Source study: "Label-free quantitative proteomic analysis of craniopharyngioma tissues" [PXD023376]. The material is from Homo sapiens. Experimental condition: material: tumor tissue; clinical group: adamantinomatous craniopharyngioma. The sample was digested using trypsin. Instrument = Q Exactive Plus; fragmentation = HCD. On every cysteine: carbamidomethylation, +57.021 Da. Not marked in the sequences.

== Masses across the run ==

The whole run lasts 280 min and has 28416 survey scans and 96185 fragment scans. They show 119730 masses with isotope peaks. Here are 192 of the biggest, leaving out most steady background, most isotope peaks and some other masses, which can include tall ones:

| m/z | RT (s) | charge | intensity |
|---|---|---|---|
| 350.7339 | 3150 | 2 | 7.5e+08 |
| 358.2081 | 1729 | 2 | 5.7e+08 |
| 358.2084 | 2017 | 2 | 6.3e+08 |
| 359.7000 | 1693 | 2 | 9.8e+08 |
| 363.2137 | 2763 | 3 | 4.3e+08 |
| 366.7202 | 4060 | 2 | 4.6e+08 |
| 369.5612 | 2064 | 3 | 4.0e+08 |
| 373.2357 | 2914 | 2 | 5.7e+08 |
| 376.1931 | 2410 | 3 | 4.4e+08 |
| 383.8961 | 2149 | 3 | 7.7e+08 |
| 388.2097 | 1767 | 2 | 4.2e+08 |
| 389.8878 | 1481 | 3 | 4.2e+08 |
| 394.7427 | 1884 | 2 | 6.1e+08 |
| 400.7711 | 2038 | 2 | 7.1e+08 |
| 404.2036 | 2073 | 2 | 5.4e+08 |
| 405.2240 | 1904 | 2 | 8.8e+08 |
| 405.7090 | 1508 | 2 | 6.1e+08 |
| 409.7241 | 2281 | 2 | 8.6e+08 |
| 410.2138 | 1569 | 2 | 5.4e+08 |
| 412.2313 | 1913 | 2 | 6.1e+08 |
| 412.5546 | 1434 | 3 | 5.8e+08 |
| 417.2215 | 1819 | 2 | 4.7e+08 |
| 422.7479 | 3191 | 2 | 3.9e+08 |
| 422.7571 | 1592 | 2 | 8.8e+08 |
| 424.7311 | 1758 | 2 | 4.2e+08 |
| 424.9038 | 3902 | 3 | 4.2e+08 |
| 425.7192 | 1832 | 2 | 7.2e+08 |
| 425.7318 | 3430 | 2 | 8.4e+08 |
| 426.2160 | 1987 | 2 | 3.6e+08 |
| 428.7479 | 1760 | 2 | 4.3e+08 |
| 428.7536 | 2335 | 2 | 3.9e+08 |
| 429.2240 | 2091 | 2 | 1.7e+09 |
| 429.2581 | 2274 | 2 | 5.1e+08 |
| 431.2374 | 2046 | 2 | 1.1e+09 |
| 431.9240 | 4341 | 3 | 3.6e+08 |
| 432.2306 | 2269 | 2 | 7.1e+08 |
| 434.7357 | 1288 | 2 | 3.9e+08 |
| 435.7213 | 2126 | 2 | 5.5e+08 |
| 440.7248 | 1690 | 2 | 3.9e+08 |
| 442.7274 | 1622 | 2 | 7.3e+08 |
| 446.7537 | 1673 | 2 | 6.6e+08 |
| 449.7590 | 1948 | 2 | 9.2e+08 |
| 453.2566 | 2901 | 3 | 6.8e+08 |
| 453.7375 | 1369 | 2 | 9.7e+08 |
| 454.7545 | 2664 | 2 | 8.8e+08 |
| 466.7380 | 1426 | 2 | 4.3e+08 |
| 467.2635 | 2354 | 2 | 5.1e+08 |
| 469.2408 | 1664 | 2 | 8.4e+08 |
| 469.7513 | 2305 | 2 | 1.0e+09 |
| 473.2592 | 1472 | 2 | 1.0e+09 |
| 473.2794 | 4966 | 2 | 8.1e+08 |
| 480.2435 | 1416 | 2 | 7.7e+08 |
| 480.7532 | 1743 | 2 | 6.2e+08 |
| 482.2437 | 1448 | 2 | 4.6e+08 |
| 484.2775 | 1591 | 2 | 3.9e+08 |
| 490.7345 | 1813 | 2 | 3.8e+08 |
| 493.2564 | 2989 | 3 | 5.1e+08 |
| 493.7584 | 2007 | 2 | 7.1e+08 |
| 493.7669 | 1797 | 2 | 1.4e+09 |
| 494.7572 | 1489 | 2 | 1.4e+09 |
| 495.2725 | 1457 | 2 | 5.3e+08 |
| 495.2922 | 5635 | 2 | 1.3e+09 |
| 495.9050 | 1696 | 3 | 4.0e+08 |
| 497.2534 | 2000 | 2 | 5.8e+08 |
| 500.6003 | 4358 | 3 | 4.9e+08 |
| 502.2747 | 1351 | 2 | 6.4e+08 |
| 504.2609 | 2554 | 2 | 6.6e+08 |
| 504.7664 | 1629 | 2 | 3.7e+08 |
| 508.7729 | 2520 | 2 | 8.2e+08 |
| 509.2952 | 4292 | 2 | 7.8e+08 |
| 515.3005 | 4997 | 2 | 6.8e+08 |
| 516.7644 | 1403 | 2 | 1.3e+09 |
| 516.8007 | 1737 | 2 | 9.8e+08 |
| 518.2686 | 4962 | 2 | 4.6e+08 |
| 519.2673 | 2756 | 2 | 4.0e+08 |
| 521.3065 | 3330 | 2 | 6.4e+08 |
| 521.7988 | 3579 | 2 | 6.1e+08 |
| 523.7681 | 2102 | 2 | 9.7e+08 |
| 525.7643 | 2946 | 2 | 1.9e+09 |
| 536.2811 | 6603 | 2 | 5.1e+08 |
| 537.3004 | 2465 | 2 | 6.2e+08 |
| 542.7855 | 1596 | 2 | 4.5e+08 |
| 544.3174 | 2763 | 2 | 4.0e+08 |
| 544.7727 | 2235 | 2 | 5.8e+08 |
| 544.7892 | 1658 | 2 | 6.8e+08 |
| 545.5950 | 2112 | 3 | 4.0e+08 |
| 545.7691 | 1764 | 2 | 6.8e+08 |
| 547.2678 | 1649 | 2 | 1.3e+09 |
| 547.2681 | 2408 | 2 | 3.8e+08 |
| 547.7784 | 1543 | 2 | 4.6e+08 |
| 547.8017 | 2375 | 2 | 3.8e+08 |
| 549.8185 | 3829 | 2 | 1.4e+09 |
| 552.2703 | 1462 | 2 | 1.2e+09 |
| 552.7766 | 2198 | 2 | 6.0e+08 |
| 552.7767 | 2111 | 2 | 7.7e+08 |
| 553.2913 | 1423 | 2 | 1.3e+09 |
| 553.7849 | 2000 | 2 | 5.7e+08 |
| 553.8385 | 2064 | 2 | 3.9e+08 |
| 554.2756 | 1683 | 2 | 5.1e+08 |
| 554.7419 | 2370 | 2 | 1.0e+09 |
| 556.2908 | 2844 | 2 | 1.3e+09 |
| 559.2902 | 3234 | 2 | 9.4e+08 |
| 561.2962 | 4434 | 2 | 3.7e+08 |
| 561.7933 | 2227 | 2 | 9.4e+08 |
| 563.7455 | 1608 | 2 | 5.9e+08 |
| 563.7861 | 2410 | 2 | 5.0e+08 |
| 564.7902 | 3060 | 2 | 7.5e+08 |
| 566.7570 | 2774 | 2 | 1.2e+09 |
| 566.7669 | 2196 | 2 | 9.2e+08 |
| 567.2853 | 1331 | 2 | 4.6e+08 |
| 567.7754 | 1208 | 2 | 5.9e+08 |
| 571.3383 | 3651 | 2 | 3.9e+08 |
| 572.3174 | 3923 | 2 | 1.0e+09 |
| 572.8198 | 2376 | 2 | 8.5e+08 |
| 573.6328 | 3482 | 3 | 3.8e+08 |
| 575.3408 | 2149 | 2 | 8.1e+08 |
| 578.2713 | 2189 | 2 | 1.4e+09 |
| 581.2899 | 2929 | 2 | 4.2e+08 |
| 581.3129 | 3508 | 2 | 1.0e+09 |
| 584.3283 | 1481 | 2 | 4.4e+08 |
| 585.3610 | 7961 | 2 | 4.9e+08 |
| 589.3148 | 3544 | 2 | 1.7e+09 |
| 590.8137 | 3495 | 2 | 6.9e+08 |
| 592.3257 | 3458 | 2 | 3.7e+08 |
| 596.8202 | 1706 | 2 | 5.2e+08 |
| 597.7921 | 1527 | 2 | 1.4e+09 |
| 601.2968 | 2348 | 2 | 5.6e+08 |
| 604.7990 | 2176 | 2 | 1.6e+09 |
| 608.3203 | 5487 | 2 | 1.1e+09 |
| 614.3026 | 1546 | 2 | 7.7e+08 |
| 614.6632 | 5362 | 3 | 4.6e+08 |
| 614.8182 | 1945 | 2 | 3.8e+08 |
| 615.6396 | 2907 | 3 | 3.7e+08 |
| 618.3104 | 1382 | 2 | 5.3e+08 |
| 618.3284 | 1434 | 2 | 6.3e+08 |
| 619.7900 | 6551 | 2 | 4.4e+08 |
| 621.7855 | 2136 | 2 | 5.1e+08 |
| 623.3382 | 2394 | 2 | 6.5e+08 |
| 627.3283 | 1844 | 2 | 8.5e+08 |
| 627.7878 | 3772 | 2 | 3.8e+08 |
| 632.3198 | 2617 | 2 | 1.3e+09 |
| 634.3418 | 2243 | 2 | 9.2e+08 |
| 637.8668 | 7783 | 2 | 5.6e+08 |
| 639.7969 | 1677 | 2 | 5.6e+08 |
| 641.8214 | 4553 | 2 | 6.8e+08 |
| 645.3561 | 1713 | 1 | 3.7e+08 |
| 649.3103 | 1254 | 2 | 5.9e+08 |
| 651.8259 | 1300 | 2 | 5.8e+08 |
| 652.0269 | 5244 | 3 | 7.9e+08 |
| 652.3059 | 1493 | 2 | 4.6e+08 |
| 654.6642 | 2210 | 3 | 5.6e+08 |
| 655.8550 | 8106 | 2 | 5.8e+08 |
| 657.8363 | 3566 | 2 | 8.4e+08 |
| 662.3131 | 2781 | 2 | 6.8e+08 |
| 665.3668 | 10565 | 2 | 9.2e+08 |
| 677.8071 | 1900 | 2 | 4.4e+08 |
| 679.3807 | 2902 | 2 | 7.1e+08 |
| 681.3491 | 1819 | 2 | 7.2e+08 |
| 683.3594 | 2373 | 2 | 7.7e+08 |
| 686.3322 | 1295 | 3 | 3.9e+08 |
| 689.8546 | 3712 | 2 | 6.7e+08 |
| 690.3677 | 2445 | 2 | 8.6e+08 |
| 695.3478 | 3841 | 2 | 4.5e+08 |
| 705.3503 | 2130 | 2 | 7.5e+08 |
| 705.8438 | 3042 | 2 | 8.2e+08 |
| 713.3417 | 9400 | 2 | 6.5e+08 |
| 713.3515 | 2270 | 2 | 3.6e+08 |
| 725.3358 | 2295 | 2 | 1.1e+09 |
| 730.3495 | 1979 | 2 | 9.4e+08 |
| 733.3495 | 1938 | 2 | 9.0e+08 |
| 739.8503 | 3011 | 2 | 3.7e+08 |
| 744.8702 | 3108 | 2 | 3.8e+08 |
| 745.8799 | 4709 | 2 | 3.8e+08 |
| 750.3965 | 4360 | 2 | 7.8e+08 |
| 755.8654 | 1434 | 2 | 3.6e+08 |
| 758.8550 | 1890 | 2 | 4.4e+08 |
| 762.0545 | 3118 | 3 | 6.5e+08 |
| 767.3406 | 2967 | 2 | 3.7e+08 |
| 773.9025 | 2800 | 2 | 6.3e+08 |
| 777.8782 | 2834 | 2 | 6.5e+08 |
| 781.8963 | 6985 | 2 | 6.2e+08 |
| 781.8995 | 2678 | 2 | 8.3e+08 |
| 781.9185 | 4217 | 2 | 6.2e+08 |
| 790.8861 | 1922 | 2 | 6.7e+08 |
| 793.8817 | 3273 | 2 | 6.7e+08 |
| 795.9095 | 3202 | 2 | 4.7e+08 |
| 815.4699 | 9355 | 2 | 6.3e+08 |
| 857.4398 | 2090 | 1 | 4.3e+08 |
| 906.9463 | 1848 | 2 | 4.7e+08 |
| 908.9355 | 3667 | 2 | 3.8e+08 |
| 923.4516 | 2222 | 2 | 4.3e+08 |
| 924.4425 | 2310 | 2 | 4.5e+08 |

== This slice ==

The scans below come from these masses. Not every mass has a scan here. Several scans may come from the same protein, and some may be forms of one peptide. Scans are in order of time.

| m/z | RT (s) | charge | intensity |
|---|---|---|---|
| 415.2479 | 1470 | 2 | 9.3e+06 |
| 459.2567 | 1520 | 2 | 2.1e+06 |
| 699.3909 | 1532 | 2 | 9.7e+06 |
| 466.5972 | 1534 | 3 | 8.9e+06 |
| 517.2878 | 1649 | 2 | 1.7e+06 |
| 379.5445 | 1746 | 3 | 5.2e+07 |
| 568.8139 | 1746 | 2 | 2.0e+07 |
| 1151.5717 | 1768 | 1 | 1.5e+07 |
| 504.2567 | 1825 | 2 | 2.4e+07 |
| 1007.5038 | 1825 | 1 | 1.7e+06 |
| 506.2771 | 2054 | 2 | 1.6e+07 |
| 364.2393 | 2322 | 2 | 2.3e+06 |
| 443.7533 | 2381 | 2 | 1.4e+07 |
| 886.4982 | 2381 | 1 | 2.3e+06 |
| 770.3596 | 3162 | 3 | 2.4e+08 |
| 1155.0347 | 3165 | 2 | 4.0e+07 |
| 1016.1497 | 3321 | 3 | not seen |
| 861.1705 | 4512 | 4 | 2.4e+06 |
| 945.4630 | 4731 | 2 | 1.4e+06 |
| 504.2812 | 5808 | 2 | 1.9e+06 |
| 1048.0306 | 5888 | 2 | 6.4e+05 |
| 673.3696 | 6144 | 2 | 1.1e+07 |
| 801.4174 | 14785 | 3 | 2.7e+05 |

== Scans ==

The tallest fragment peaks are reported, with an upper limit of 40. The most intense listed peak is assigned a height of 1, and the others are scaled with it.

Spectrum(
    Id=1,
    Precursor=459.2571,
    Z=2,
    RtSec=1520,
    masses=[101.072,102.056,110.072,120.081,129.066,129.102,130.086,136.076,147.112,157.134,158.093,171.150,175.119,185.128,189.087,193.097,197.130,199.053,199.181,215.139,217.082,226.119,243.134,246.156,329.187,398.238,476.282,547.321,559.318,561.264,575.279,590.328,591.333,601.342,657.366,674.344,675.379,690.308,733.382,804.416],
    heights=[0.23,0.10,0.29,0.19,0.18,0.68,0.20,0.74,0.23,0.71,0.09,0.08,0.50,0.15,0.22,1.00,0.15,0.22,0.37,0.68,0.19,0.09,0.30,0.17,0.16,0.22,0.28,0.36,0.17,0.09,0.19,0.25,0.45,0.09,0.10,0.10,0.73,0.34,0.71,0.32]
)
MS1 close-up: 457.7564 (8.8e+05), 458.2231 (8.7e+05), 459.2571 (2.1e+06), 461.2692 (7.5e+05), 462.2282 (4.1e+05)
First choice: IEQASLTR
P(correct): 0.99
Fragment annotation: 101.072 imm(Q), 102.056 imm(E), 158.093 y1-NH3+, 175.119 y1+, 215.139 a2+, 243.134 b2+, 329.187 y6-H2O++, 476.282 y4+, 547.321 y5+, 657.366 y6-H2O+, 675.379 y6+, 804.416 y7+

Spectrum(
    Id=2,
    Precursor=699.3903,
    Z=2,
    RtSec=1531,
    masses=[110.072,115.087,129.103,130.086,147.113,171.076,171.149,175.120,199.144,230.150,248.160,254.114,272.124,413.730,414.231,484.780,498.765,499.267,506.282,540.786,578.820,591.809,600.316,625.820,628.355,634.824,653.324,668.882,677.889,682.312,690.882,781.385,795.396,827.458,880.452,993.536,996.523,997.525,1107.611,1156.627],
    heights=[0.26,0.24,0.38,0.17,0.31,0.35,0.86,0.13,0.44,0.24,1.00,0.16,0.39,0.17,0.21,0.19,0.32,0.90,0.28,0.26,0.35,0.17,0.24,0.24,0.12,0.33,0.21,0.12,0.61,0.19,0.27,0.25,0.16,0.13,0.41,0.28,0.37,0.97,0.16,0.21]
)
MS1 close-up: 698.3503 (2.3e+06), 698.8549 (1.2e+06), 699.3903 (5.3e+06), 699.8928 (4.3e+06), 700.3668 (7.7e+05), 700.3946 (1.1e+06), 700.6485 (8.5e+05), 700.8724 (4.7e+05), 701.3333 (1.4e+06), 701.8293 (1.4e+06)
First choice: VVSTHEQVLR[Deamidated]TK
P(correct): 0.90
Fragment annotation: 110.072 imm(H), 129.103 y1-H2O+, 130.086 y1-NH3+, 147.113 y1+, 171.149 a2+, 199.144 b2+, 230.150 y2-H2O+, 248.160 y2+, 506.282 y8++, 591.809 y10-NH3++, 600.316 y10++, 653.324 b6+, 690.882 p-NH3++, 781.385 b7+, 880.452 b8+, 993.536 b9+

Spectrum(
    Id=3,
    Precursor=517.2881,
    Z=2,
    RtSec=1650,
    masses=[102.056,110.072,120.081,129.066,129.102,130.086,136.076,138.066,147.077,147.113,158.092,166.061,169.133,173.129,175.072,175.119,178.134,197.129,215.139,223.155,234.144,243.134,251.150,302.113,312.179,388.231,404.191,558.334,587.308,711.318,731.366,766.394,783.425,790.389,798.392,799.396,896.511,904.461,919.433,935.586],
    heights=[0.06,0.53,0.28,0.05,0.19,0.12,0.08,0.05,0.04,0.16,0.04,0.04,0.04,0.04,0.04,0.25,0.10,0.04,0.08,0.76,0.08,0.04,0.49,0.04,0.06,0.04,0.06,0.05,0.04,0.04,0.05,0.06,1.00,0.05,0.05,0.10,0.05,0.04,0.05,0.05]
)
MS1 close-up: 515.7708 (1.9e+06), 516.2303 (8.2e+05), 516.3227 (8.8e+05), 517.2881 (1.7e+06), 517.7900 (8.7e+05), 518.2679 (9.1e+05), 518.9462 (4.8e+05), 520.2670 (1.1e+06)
First choice: HLPVFQHR
P(correct): 0.99
Fragment annotation: 110.072 imm(H), 120.081 imm(F), 158.092 y1-NH3+, 169.133 int(PV-CO), 175.119 y1+, 197.129 int(PV), 223.155 a2+, 251.150 b2+, 312.179 y2+, 587.308 y4+, 766.394 y6-NH3+, 783.425 y6+, 896.511 y7+

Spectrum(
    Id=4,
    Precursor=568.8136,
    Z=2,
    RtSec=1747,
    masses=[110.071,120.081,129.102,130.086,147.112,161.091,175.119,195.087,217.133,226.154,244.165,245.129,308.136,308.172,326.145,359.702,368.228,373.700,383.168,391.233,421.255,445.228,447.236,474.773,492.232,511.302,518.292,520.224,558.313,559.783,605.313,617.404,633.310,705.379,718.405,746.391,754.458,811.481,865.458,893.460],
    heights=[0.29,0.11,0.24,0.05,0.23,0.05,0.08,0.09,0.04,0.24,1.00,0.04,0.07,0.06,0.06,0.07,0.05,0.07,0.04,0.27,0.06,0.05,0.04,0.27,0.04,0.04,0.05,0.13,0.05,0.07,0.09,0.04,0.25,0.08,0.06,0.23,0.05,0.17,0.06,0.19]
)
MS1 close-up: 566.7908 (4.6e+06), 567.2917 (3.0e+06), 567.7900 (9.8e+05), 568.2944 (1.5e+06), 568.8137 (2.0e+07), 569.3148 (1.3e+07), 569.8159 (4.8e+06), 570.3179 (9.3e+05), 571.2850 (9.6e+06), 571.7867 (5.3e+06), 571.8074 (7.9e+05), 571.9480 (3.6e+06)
First choice: TSHGHLIFPK
P(correct): 0.99
Fragment annotation: 110.071 imm(H), 120.081 imm(F), 129.102 y1-H2O+, 130.086 y1-NH3+, 147.112 y1+, 161.091 a2+, 195.087 int(HG), 217.133 int(FP-CO), 226.154 y2-H2O+, 244.165 y2+, 245.129 int(FP), 308.136 b3-H2O+, 308.172 int(GHL), 326.145 b3+, 373.700 b7++, 383.168 b4+, 391.233 y3+, 421.255 int(GHLI), 445.228 int(HGHL), 447.236 b8++, 474.773 y8++, 492.232 a5+, 511.302 int(HLIF), 518.292 y9++, 520.224 b5+, 605.313 a6+, 617.404 y5+, 633.310 b6+, 746.391 b7+, 754.458 y6+, 811.481 y7+, 893.460 b8+

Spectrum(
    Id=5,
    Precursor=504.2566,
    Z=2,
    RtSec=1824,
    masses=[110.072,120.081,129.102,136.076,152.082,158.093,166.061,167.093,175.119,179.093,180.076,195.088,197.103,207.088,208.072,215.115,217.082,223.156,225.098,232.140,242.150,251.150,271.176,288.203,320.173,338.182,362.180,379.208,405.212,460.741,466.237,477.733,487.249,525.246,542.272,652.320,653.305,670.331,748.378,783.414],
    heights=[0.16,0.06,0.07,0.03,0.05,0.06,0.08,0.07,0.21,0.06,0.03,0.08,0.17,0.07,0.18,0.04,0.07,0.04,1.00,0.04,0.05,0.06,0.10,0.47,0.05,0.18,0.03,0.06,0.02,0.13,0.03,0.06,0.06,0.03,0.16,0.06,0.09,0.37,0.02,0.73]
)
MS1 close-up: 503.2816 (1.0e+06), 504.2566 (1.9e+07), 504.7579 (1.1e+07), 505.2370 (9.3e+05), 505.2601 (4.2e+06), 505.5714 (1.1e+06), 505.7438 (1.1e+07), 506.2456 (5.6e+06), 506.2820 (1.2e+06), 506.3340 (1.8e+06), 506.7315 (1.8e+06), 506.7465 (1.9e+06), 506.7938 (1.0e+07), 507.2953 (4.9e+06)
First choice: SHLQYFGR
P(correct): 0.99
Fragment annotation: 110.072 imm(H), 120.081 imm(F), 136.076 imm(Y), 158.093 y1-NH3+, 175.119 y1+, 197.103 a2+, 207.088 b2-H2O+, 215.115 y2-NH3+, 223.156 int(HL-CO), 225.098 b2+, 232.140 y2+, 242.150 int(LQ), 251.150 int(HL), 320.173 b3-H2O+, 338.182 b3+, 362.180 y3-NH3+, 379.208 y3+, 405.212 int(LQY), 460.741 y7++, 466.237 b4+, 525.246 y4-NH3+, 542.272 y4+, 653.305 y5-NH3+, 670.331 y5+, 783.414 y6+

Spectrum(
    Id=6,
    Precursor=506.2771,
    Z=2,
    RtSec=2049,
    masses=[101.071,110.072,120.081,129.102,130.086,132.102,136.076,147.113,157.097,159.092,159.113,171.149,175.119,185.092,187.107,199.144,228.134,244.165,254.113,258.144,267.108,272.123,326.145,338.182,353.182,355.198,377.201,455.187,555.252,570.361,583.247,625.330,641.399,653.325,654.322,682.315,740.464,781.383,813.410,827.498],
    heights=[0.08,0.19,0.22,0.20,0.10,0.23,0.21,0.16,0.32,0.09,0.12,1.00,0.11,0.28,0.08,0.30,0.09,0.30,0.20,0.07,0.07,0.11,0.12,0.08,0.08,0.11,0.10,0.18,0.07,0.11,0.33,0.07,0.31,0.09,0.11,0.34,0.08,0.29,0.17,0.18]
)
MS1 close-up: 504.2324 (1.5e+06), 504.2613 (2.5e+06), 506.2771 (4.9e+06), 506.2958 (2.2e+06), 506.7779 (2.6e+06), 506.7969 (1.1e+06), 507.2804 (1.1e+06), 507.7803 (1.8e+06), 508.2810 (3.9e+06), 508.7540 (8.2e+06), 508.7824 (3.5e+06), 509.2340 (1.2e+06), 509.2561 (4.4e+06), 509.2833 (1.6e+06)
Compared with scan 2, this peptide measures about 386.23 Da lighter. Shared peaks include that scan's b2+, b6+ and b7+.
First choice: VVSTHEQVL
P(correct): 0.99
Fragment annotation: 101.071 imm(Q), 110.072 imm(H), 132.102 y1+, 171.149 a2+, 199.144 b2+, 326.145 int(STH), 455.187 int(STHE), 625.330 y5+, 653.325 b6+, 781.383 b7+, 813.410 y7+

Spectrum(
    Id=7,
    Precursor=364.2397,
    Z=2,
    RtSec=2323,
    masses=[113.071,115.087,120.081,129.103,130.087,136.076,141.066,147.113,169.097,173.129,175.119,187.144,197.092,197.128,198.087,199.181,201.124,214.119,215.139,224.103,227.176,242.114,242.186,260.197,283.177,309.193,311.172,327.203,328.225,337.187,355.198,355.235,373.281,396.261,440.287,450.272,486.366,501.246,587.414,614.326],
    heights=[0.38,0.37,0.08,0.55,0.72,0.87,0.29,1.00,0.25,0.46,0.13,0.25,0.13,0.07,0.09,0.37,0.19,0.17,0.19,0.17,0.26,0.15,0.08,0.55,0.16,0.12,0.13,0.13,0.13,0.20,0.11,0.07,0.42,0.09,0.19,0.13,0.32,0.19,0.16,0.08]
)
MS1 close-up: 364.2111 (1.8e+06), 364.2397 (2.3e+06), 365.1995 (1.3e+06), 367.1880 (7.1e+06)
First choice: GPSLLLK
P(correct): 0.99
Fragment annotation: 129.103 y1-H2O+, 130.087 y1-NH3+, 147.113 y1+, 214.119 a3+, 224.103 b3-H2O+, 242.114 b3+, 242.186 y2-H2O+, 260.197 y2+, 327.203 a4+, 337.187 b4-H2O+, 355.198 b4+, 355.235 p-H2O++, 373.281 y3+, 450.272 b5-H2O+, 486.366 y4+

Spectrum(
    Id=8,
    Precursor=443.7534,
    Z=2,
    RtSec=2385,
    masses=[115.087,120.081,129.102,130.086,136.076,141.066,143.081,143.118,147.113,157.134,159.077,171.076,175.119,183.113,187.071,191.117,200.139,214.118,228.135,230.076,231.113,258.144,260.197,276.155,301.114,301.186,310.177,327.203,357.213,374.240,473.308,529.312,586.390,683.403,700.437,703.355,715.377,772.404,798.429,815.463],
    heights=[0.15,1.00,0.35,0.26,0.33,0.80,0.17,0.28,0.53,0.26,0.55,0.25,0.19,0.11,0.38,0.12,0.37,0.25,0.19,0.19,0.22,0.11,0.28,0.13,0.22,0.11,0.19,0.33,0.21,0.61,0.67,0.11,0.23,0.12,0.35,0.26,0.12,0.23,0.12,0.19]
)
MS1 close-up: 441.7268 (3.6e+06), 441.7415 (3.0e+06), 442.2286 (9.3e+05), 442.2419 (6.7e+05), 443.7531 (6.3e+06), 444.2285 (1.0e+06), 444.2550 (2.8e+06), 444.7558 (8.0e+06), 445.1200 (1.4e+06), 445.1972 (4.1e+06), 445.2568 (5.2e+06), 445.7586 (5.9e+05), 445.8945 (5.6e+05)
First choice: ADNLVNLK
P(correct): 0.99
Fragment annotation: 129.102 y1-H2O+, 130.086 y1-NH3+, 147.113 y1+, 159.077 a2+, 187.071 b2+, 200.139 int(NL-CO), 214.118 int(VN), 228.135 int(NL), 230.076 int(DN), 260.197 y2+, 301.114 b3+, 327.203 int(NLV), 357.213 y3-NH3+, 374.240 y3+, 473.308 y4+, 586.390 y5+, 683.403 y6-NH3+, 700.437 y6+, 798.429 y7-NH3+, 815.463 y7+

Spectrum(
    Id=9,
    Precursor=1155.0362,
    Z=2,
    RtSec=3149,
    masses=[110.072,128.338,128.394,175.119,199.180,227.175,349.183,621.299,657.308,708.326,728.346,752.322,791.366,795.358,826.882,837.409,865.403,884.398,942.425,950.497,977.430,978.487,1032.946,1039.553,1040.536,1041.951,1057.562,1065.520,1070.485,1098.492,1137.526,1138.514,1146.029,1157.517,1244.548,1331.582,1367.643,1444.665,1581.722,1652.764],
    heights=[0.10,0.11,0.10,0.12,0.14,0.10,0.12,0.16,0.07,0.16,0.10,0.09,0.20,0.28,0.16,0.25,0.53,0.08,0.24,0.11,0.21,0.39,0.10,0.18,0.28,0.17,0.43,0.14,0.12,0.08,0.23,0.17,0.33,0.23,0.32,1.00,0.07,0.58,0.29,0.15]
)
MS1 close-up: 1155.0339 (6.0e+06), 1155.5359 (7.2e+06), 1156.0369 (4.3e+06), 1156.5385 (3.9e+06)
First choice: LLEGEDAHLSSSQFSSGSQSSR
P(correct): 0.99
Fragment annotation: 110.072 imm(H), 175.119 y1+, 199.180 a2+, 227.175 b2+, 349.183 y3+, 621.299 y6+, 657.308 b6+, 708.326 y7+, 728.346 b7+, 791.366 y15++, 795.358 y8+, 826.882 y16++, 837.409 a8+, 865.403 b8+, 884.398 y17++, 942.425 y9+, 950.497 a9+, 977.430 y19++, 978.487 b9+, 1032.946 y20-H2O++, 1041.951 y20++, 1065.520 b10+, 1070.485 y10+, 1098.492 y21++, 1146.029 p-H2O++, 1157.517 y11+, 1244.548 y12+, 1331.582 y13+, 1367.643 b13+, 1444.665 y14+, 1581.722 y15+, 1652.764 y16+

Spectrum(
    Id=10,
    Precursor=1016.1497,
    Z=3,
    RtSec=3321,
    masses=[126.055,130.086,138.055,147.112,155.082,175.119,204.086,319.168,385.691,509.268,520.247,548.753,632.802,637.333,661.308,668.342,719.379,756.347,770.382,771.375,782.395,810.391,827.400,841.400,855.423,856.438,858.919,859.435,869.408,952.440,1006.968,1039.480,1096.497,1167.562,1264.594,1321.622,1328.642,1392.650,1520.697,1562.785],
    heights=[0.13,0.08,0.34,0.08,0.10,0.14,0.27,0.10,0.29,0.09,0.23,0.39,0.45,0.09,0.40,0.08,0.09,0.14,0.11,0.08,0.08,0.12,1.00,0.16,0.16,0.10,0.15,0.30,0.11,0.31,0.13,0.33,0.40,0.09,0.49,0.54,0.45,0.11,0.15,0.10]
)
First choice: SYTMMGRQEP[Oxidation]GQQGIVPQLCEDLFSR picked at isotope +3
P(correct): 0.20
Alternative assignments: SYTM[Oxidation]MGRQEPGQQGIVPQLCEDLFSR picked at isotope +3 [0.15]; SYTMM[Oxidation]GRQEPGQQGIVPQLCEDLFSR picked at isotope +3 [0.15]; other [0.50]
The fragments leave the site open.
Fragment annotation for the first candidate: 175.119 y1+, 319.168 y5++, 520.247 y8++, 632.802 y10++, 637.333 y5+, 1039.480 y8+, 1264.594 y10+

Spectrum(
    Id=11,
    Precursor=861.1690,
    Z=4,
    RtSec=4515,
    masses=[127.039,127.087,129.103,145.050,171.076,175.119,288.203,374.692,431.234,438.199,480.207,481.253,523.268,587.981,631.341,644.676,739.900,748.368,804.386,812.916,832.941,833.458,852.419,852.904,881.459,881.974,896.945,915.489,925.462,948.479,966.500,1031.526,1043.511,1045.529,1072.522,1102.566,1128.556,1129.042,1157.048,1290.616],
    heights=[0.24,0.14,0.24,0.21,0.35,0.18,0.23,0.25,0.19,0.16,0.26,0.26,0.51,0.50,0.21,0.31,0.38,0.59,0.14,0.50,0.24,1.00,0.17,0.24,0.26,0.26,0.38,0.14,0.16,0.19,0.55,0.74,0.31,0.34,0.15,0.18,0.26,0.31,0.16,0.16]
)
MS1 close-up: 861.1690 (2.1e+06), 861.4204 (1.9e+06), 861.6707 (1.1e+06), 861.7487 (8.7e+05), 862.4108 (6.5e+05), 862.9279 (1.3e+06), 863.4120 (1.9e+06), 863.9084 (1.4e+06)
First choice: LLEGEDAHLSSSQFSSGSQSSRDVTSSSRQIR picked at isotope +3
P(correct): 0.55
Alternative assignments: other [0.45]
Fragment annotation: 175.119 y1+, 288.203 y2+, 739.900 y13++, 833.458 y7+

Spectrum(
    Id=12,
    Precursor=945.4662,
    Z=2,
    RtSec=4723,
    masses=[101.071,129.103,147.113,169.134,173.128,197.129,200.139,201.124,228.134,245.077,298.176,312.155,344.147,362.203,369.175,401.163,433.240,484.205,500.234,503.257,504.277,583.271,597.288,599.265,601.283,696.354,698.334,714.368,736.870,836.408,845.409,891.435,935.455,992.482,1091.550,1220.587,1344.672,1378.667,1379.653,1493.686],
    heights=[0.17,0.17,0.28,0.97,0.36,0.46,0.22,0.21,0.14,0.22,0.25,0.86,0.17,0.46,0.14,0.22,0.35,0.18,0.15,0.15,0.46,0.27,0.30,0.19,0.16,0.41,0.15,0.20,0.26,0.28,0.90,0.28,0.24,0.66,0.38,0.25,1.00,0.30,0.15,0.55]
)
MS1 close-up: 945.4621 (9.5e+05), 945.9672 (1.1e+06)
First choice: SLPVDGTEVTCQVAASQK
P(correct): 0.99
Fragment annotation: 101.071 imm(Q), 129.103 y1-H2O+, 147.113 y1+, 169.134 int(PV-CO), 173.128 a2+, 197.129 int(PV), 200.139 int(QV-CO), 201.124 b2+, 228.134 int(QV), 298.176 b3+, 312.155 int(PVD), 362.203 y3+, 369.175 int(PVDG), 433.240 y4+, 504.277 y5+, 599.265 int(PVDGTE), 836.408 y16-H2O++, 845.409 y16++, 891.435 y8+, 992.482 y9+, 1091.550 y10+, 1220.587 y11+, 1378.667 y13+, 1493.686 y14+

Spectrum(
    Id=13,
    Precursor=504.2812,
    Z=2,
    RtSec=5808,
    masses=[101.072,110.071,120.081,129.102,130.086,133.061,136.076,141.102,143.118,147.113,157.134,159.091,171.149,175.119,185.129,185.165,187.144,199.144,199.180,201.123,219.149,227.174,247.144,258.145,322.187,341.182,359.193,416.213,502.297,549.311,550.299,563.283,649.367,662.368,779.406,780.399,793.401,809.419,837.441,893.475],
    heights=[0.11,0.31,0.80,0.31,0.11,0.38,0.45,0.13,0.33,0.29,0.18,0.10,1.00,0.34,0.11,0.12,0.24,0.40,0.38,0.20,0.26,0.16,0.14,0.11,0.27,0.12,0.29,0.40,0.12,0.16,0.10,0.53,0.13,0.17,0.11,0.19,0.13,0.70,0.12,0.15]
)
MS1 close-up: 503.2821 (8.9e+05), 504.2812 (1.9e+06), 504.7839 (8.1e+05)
First choice: VVFVFGPDK
P(correct): 0.99
Fragment annotation: 120.081 imm(F), 129.102 y1-H2O+, 130.086 y1-NH3+, 147.113 y1+, 171.149 a2+, 199.144 b2+, 219.149 int(VF-CO), 247.144 int(VF), 341.182 y3-H2O+, 359.193 y3+, 416.213 y4+, 563.283 y5+, 649.367 b6+, 809.419 y7+

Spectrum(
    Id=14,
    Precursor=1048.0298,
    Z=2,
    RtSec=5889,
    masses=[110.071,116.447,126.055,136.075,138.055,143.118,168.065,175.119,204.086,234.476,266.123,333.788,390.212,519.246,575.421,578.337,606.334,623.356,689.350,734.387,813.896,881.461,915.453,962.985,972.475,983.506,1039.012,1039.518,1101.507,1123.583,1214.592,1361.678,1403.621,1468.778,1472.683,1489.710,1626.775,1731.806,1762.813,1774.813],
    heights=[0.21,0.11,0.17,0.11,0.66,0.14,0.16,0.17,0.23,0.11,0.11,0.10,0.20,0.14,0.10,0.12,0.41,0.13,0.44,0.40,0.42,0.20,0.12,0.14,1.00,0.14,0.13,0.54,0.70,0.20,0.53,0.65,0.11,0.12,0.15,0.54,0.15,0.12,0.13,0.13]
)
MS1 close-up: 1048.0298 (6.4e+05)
First choice: GILGQHQFLEGPEGIENTR
P(correct): 0.99
Fragment annotation: 110.071 imm(H), 143.118 a2+, 175.119 y1+, 266.123 int(QH), 390.212 y3+, 519.246 y4+, 578.337 a6+, 606.334 b6+, 689.350 y6+, 734.387 b7+, 813.896 y14++, 881.461 b8+, 915.453 y8+, 962.985 y17++, 972.475 y9+, 1039.012 p-H2O++, 1039.518 p-NH3++, 1101.507 y10+, 1123.583 b10+, 1214.592 y11+, 1361.678 y12+, 1472.683 y13-NH3+, 1489.710 y13+, 1626.775 y14+

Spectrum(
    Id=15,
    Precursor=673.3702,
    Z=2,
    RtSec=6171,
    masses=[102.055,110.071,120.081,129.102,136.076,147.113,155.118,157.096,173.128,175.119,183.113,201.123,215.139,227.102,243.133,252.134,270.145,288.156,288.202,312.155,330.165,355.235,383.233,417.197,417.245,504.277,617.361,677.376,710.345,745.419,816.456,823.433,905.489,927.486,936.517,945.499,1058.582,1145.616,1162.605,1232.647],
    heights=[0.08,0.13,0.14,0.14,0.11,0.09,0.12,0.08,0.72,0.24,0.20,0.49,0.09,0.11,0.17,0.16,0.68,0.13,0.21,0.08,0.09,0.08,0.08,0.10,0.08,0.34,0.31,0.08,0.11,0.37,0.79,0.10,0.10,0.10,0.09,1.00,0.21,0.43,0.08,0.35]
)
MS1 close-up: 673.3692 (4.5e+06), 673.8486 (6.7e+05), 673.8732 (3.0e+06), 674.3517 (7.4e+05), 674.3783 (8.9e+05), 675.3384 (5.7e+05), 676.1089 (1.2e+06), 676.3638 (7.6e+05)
First choice: KTLEEQISEIR
P(correct): 0.99
Fragment annotation: 102.055 imm(E), 175.119 y1+, 288.202 y2+, 417.245 y3+, 504.277 y4+, 617.361 y5+, 745.419 y6+

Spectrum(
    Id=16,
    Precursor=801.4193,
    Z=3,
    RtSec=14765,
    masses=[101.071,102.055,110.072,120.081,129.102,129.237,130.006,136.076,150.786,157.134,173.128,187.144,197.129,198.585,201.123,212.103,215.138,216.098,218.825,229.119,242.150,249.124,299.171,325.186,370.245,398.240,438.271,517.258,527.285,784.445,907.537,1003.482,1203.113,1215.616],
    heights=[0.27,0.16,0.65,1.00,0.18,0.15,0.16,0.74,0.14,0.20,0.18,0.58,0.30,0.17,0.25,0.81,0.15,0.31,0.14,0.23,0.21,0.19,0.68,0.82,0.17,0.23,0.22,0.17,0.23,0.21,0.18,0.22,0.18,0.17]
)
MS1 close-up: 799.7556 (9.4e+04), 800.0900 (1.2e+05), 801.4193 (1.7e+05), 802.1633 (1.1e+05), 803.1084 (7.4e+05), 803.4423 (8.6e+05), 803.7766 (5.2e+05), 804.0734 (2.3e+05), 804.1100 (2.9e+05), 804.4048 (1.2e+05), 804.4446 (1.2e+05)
First choice: unidentified

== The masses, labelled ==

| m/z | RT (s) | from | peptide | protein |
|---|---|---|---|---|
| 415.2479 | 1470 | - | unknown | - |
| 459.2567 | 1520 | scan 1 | IEQASLTR | IFIT1 |
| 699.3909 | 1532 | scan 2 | VVSTHEQVLR[Deamidated]TK | KRT14 (or a close relative) |
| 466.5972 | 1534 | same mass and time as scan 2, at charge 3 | VVSTHEQVLR[Deamidated]TK | KRT14 (or a close relative) |
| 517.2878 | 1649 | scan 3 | HLPVFQHR | NIT1 |
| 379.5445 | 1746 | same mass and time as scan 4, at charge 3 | TSHGHLIFPK | ITGA2 |
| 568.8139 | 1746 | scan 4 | TSHGHLIFPK | ITGA2 |
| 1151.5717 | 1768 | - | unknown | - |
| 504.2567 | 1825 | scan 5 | SHLQYFGR | ITGA2 |
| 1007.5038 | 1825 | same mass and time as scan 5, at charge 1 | SHLQYFGR | ITGA2 |
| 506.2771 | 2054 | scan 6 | VVSTHEQVL | KRT14 (or a close relative) |
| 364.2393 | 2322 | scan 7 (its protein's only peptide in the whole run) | GPSLLLK | TUT4 (rests on one peptide) |
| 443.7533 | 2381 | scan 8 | ADNLVNLK | ITGA2 |
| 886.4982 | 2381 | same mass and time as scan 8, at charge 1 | ADNLVNLK | ITGA2 |
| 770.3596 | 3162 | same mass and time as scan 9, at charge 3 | LLEGEDAHLSSSQFSSGSQSSR | KRT14 (or a close relative) |
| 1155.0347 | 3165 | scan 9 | LLEGEDAHLSSSQFSSGSQSSR | KRT14 (or a close relative) |
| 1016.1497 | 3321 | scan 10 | SYTMMGRQEP[Oxidation]GQQGIVPQLCEDLFSR picked at isotope +3 (only a guess) | KIF1C, if the peptide is right |
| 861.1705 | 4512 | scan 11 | LLEGEDAHLSSSQFSSGSQSSRDVTSSSRQIR picked at isotope +3 (uncertain) | KRT14 (or a close relative), if the peptide is right |
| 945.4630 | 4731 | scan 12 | SLPVDGTEVTCQVAASQK | ITGA2 |
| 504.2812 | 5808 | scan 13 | VVFVFGPDK | PRDX6 |
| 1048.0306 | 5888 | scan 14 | GILGQHQFLEGPEGIENTR | ITGA2 |
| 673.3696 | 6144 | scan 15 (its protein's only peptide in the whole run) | KTLEEQISEIR | CDK5RAP2 (rests on one peptide) |
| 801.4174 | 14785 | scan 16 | unknown | - |

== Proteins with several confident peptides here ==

- Scans 2, 6 and 9: 3 peptides of Keratin, type I cytoskeletal 14 (KRT14, P02533). These scans cover residues 418-439 and 460-471 of its 472 residues. Scan 11 may belong here too.
- Scans 4, 5, 8, 12 and 14: 5 peptides of Integrin alpha-2 (ITGA2, P17301). These scans cover residues 412-421, 535-553, 613-620, 855-872 and 922-929 of its 1181 residues.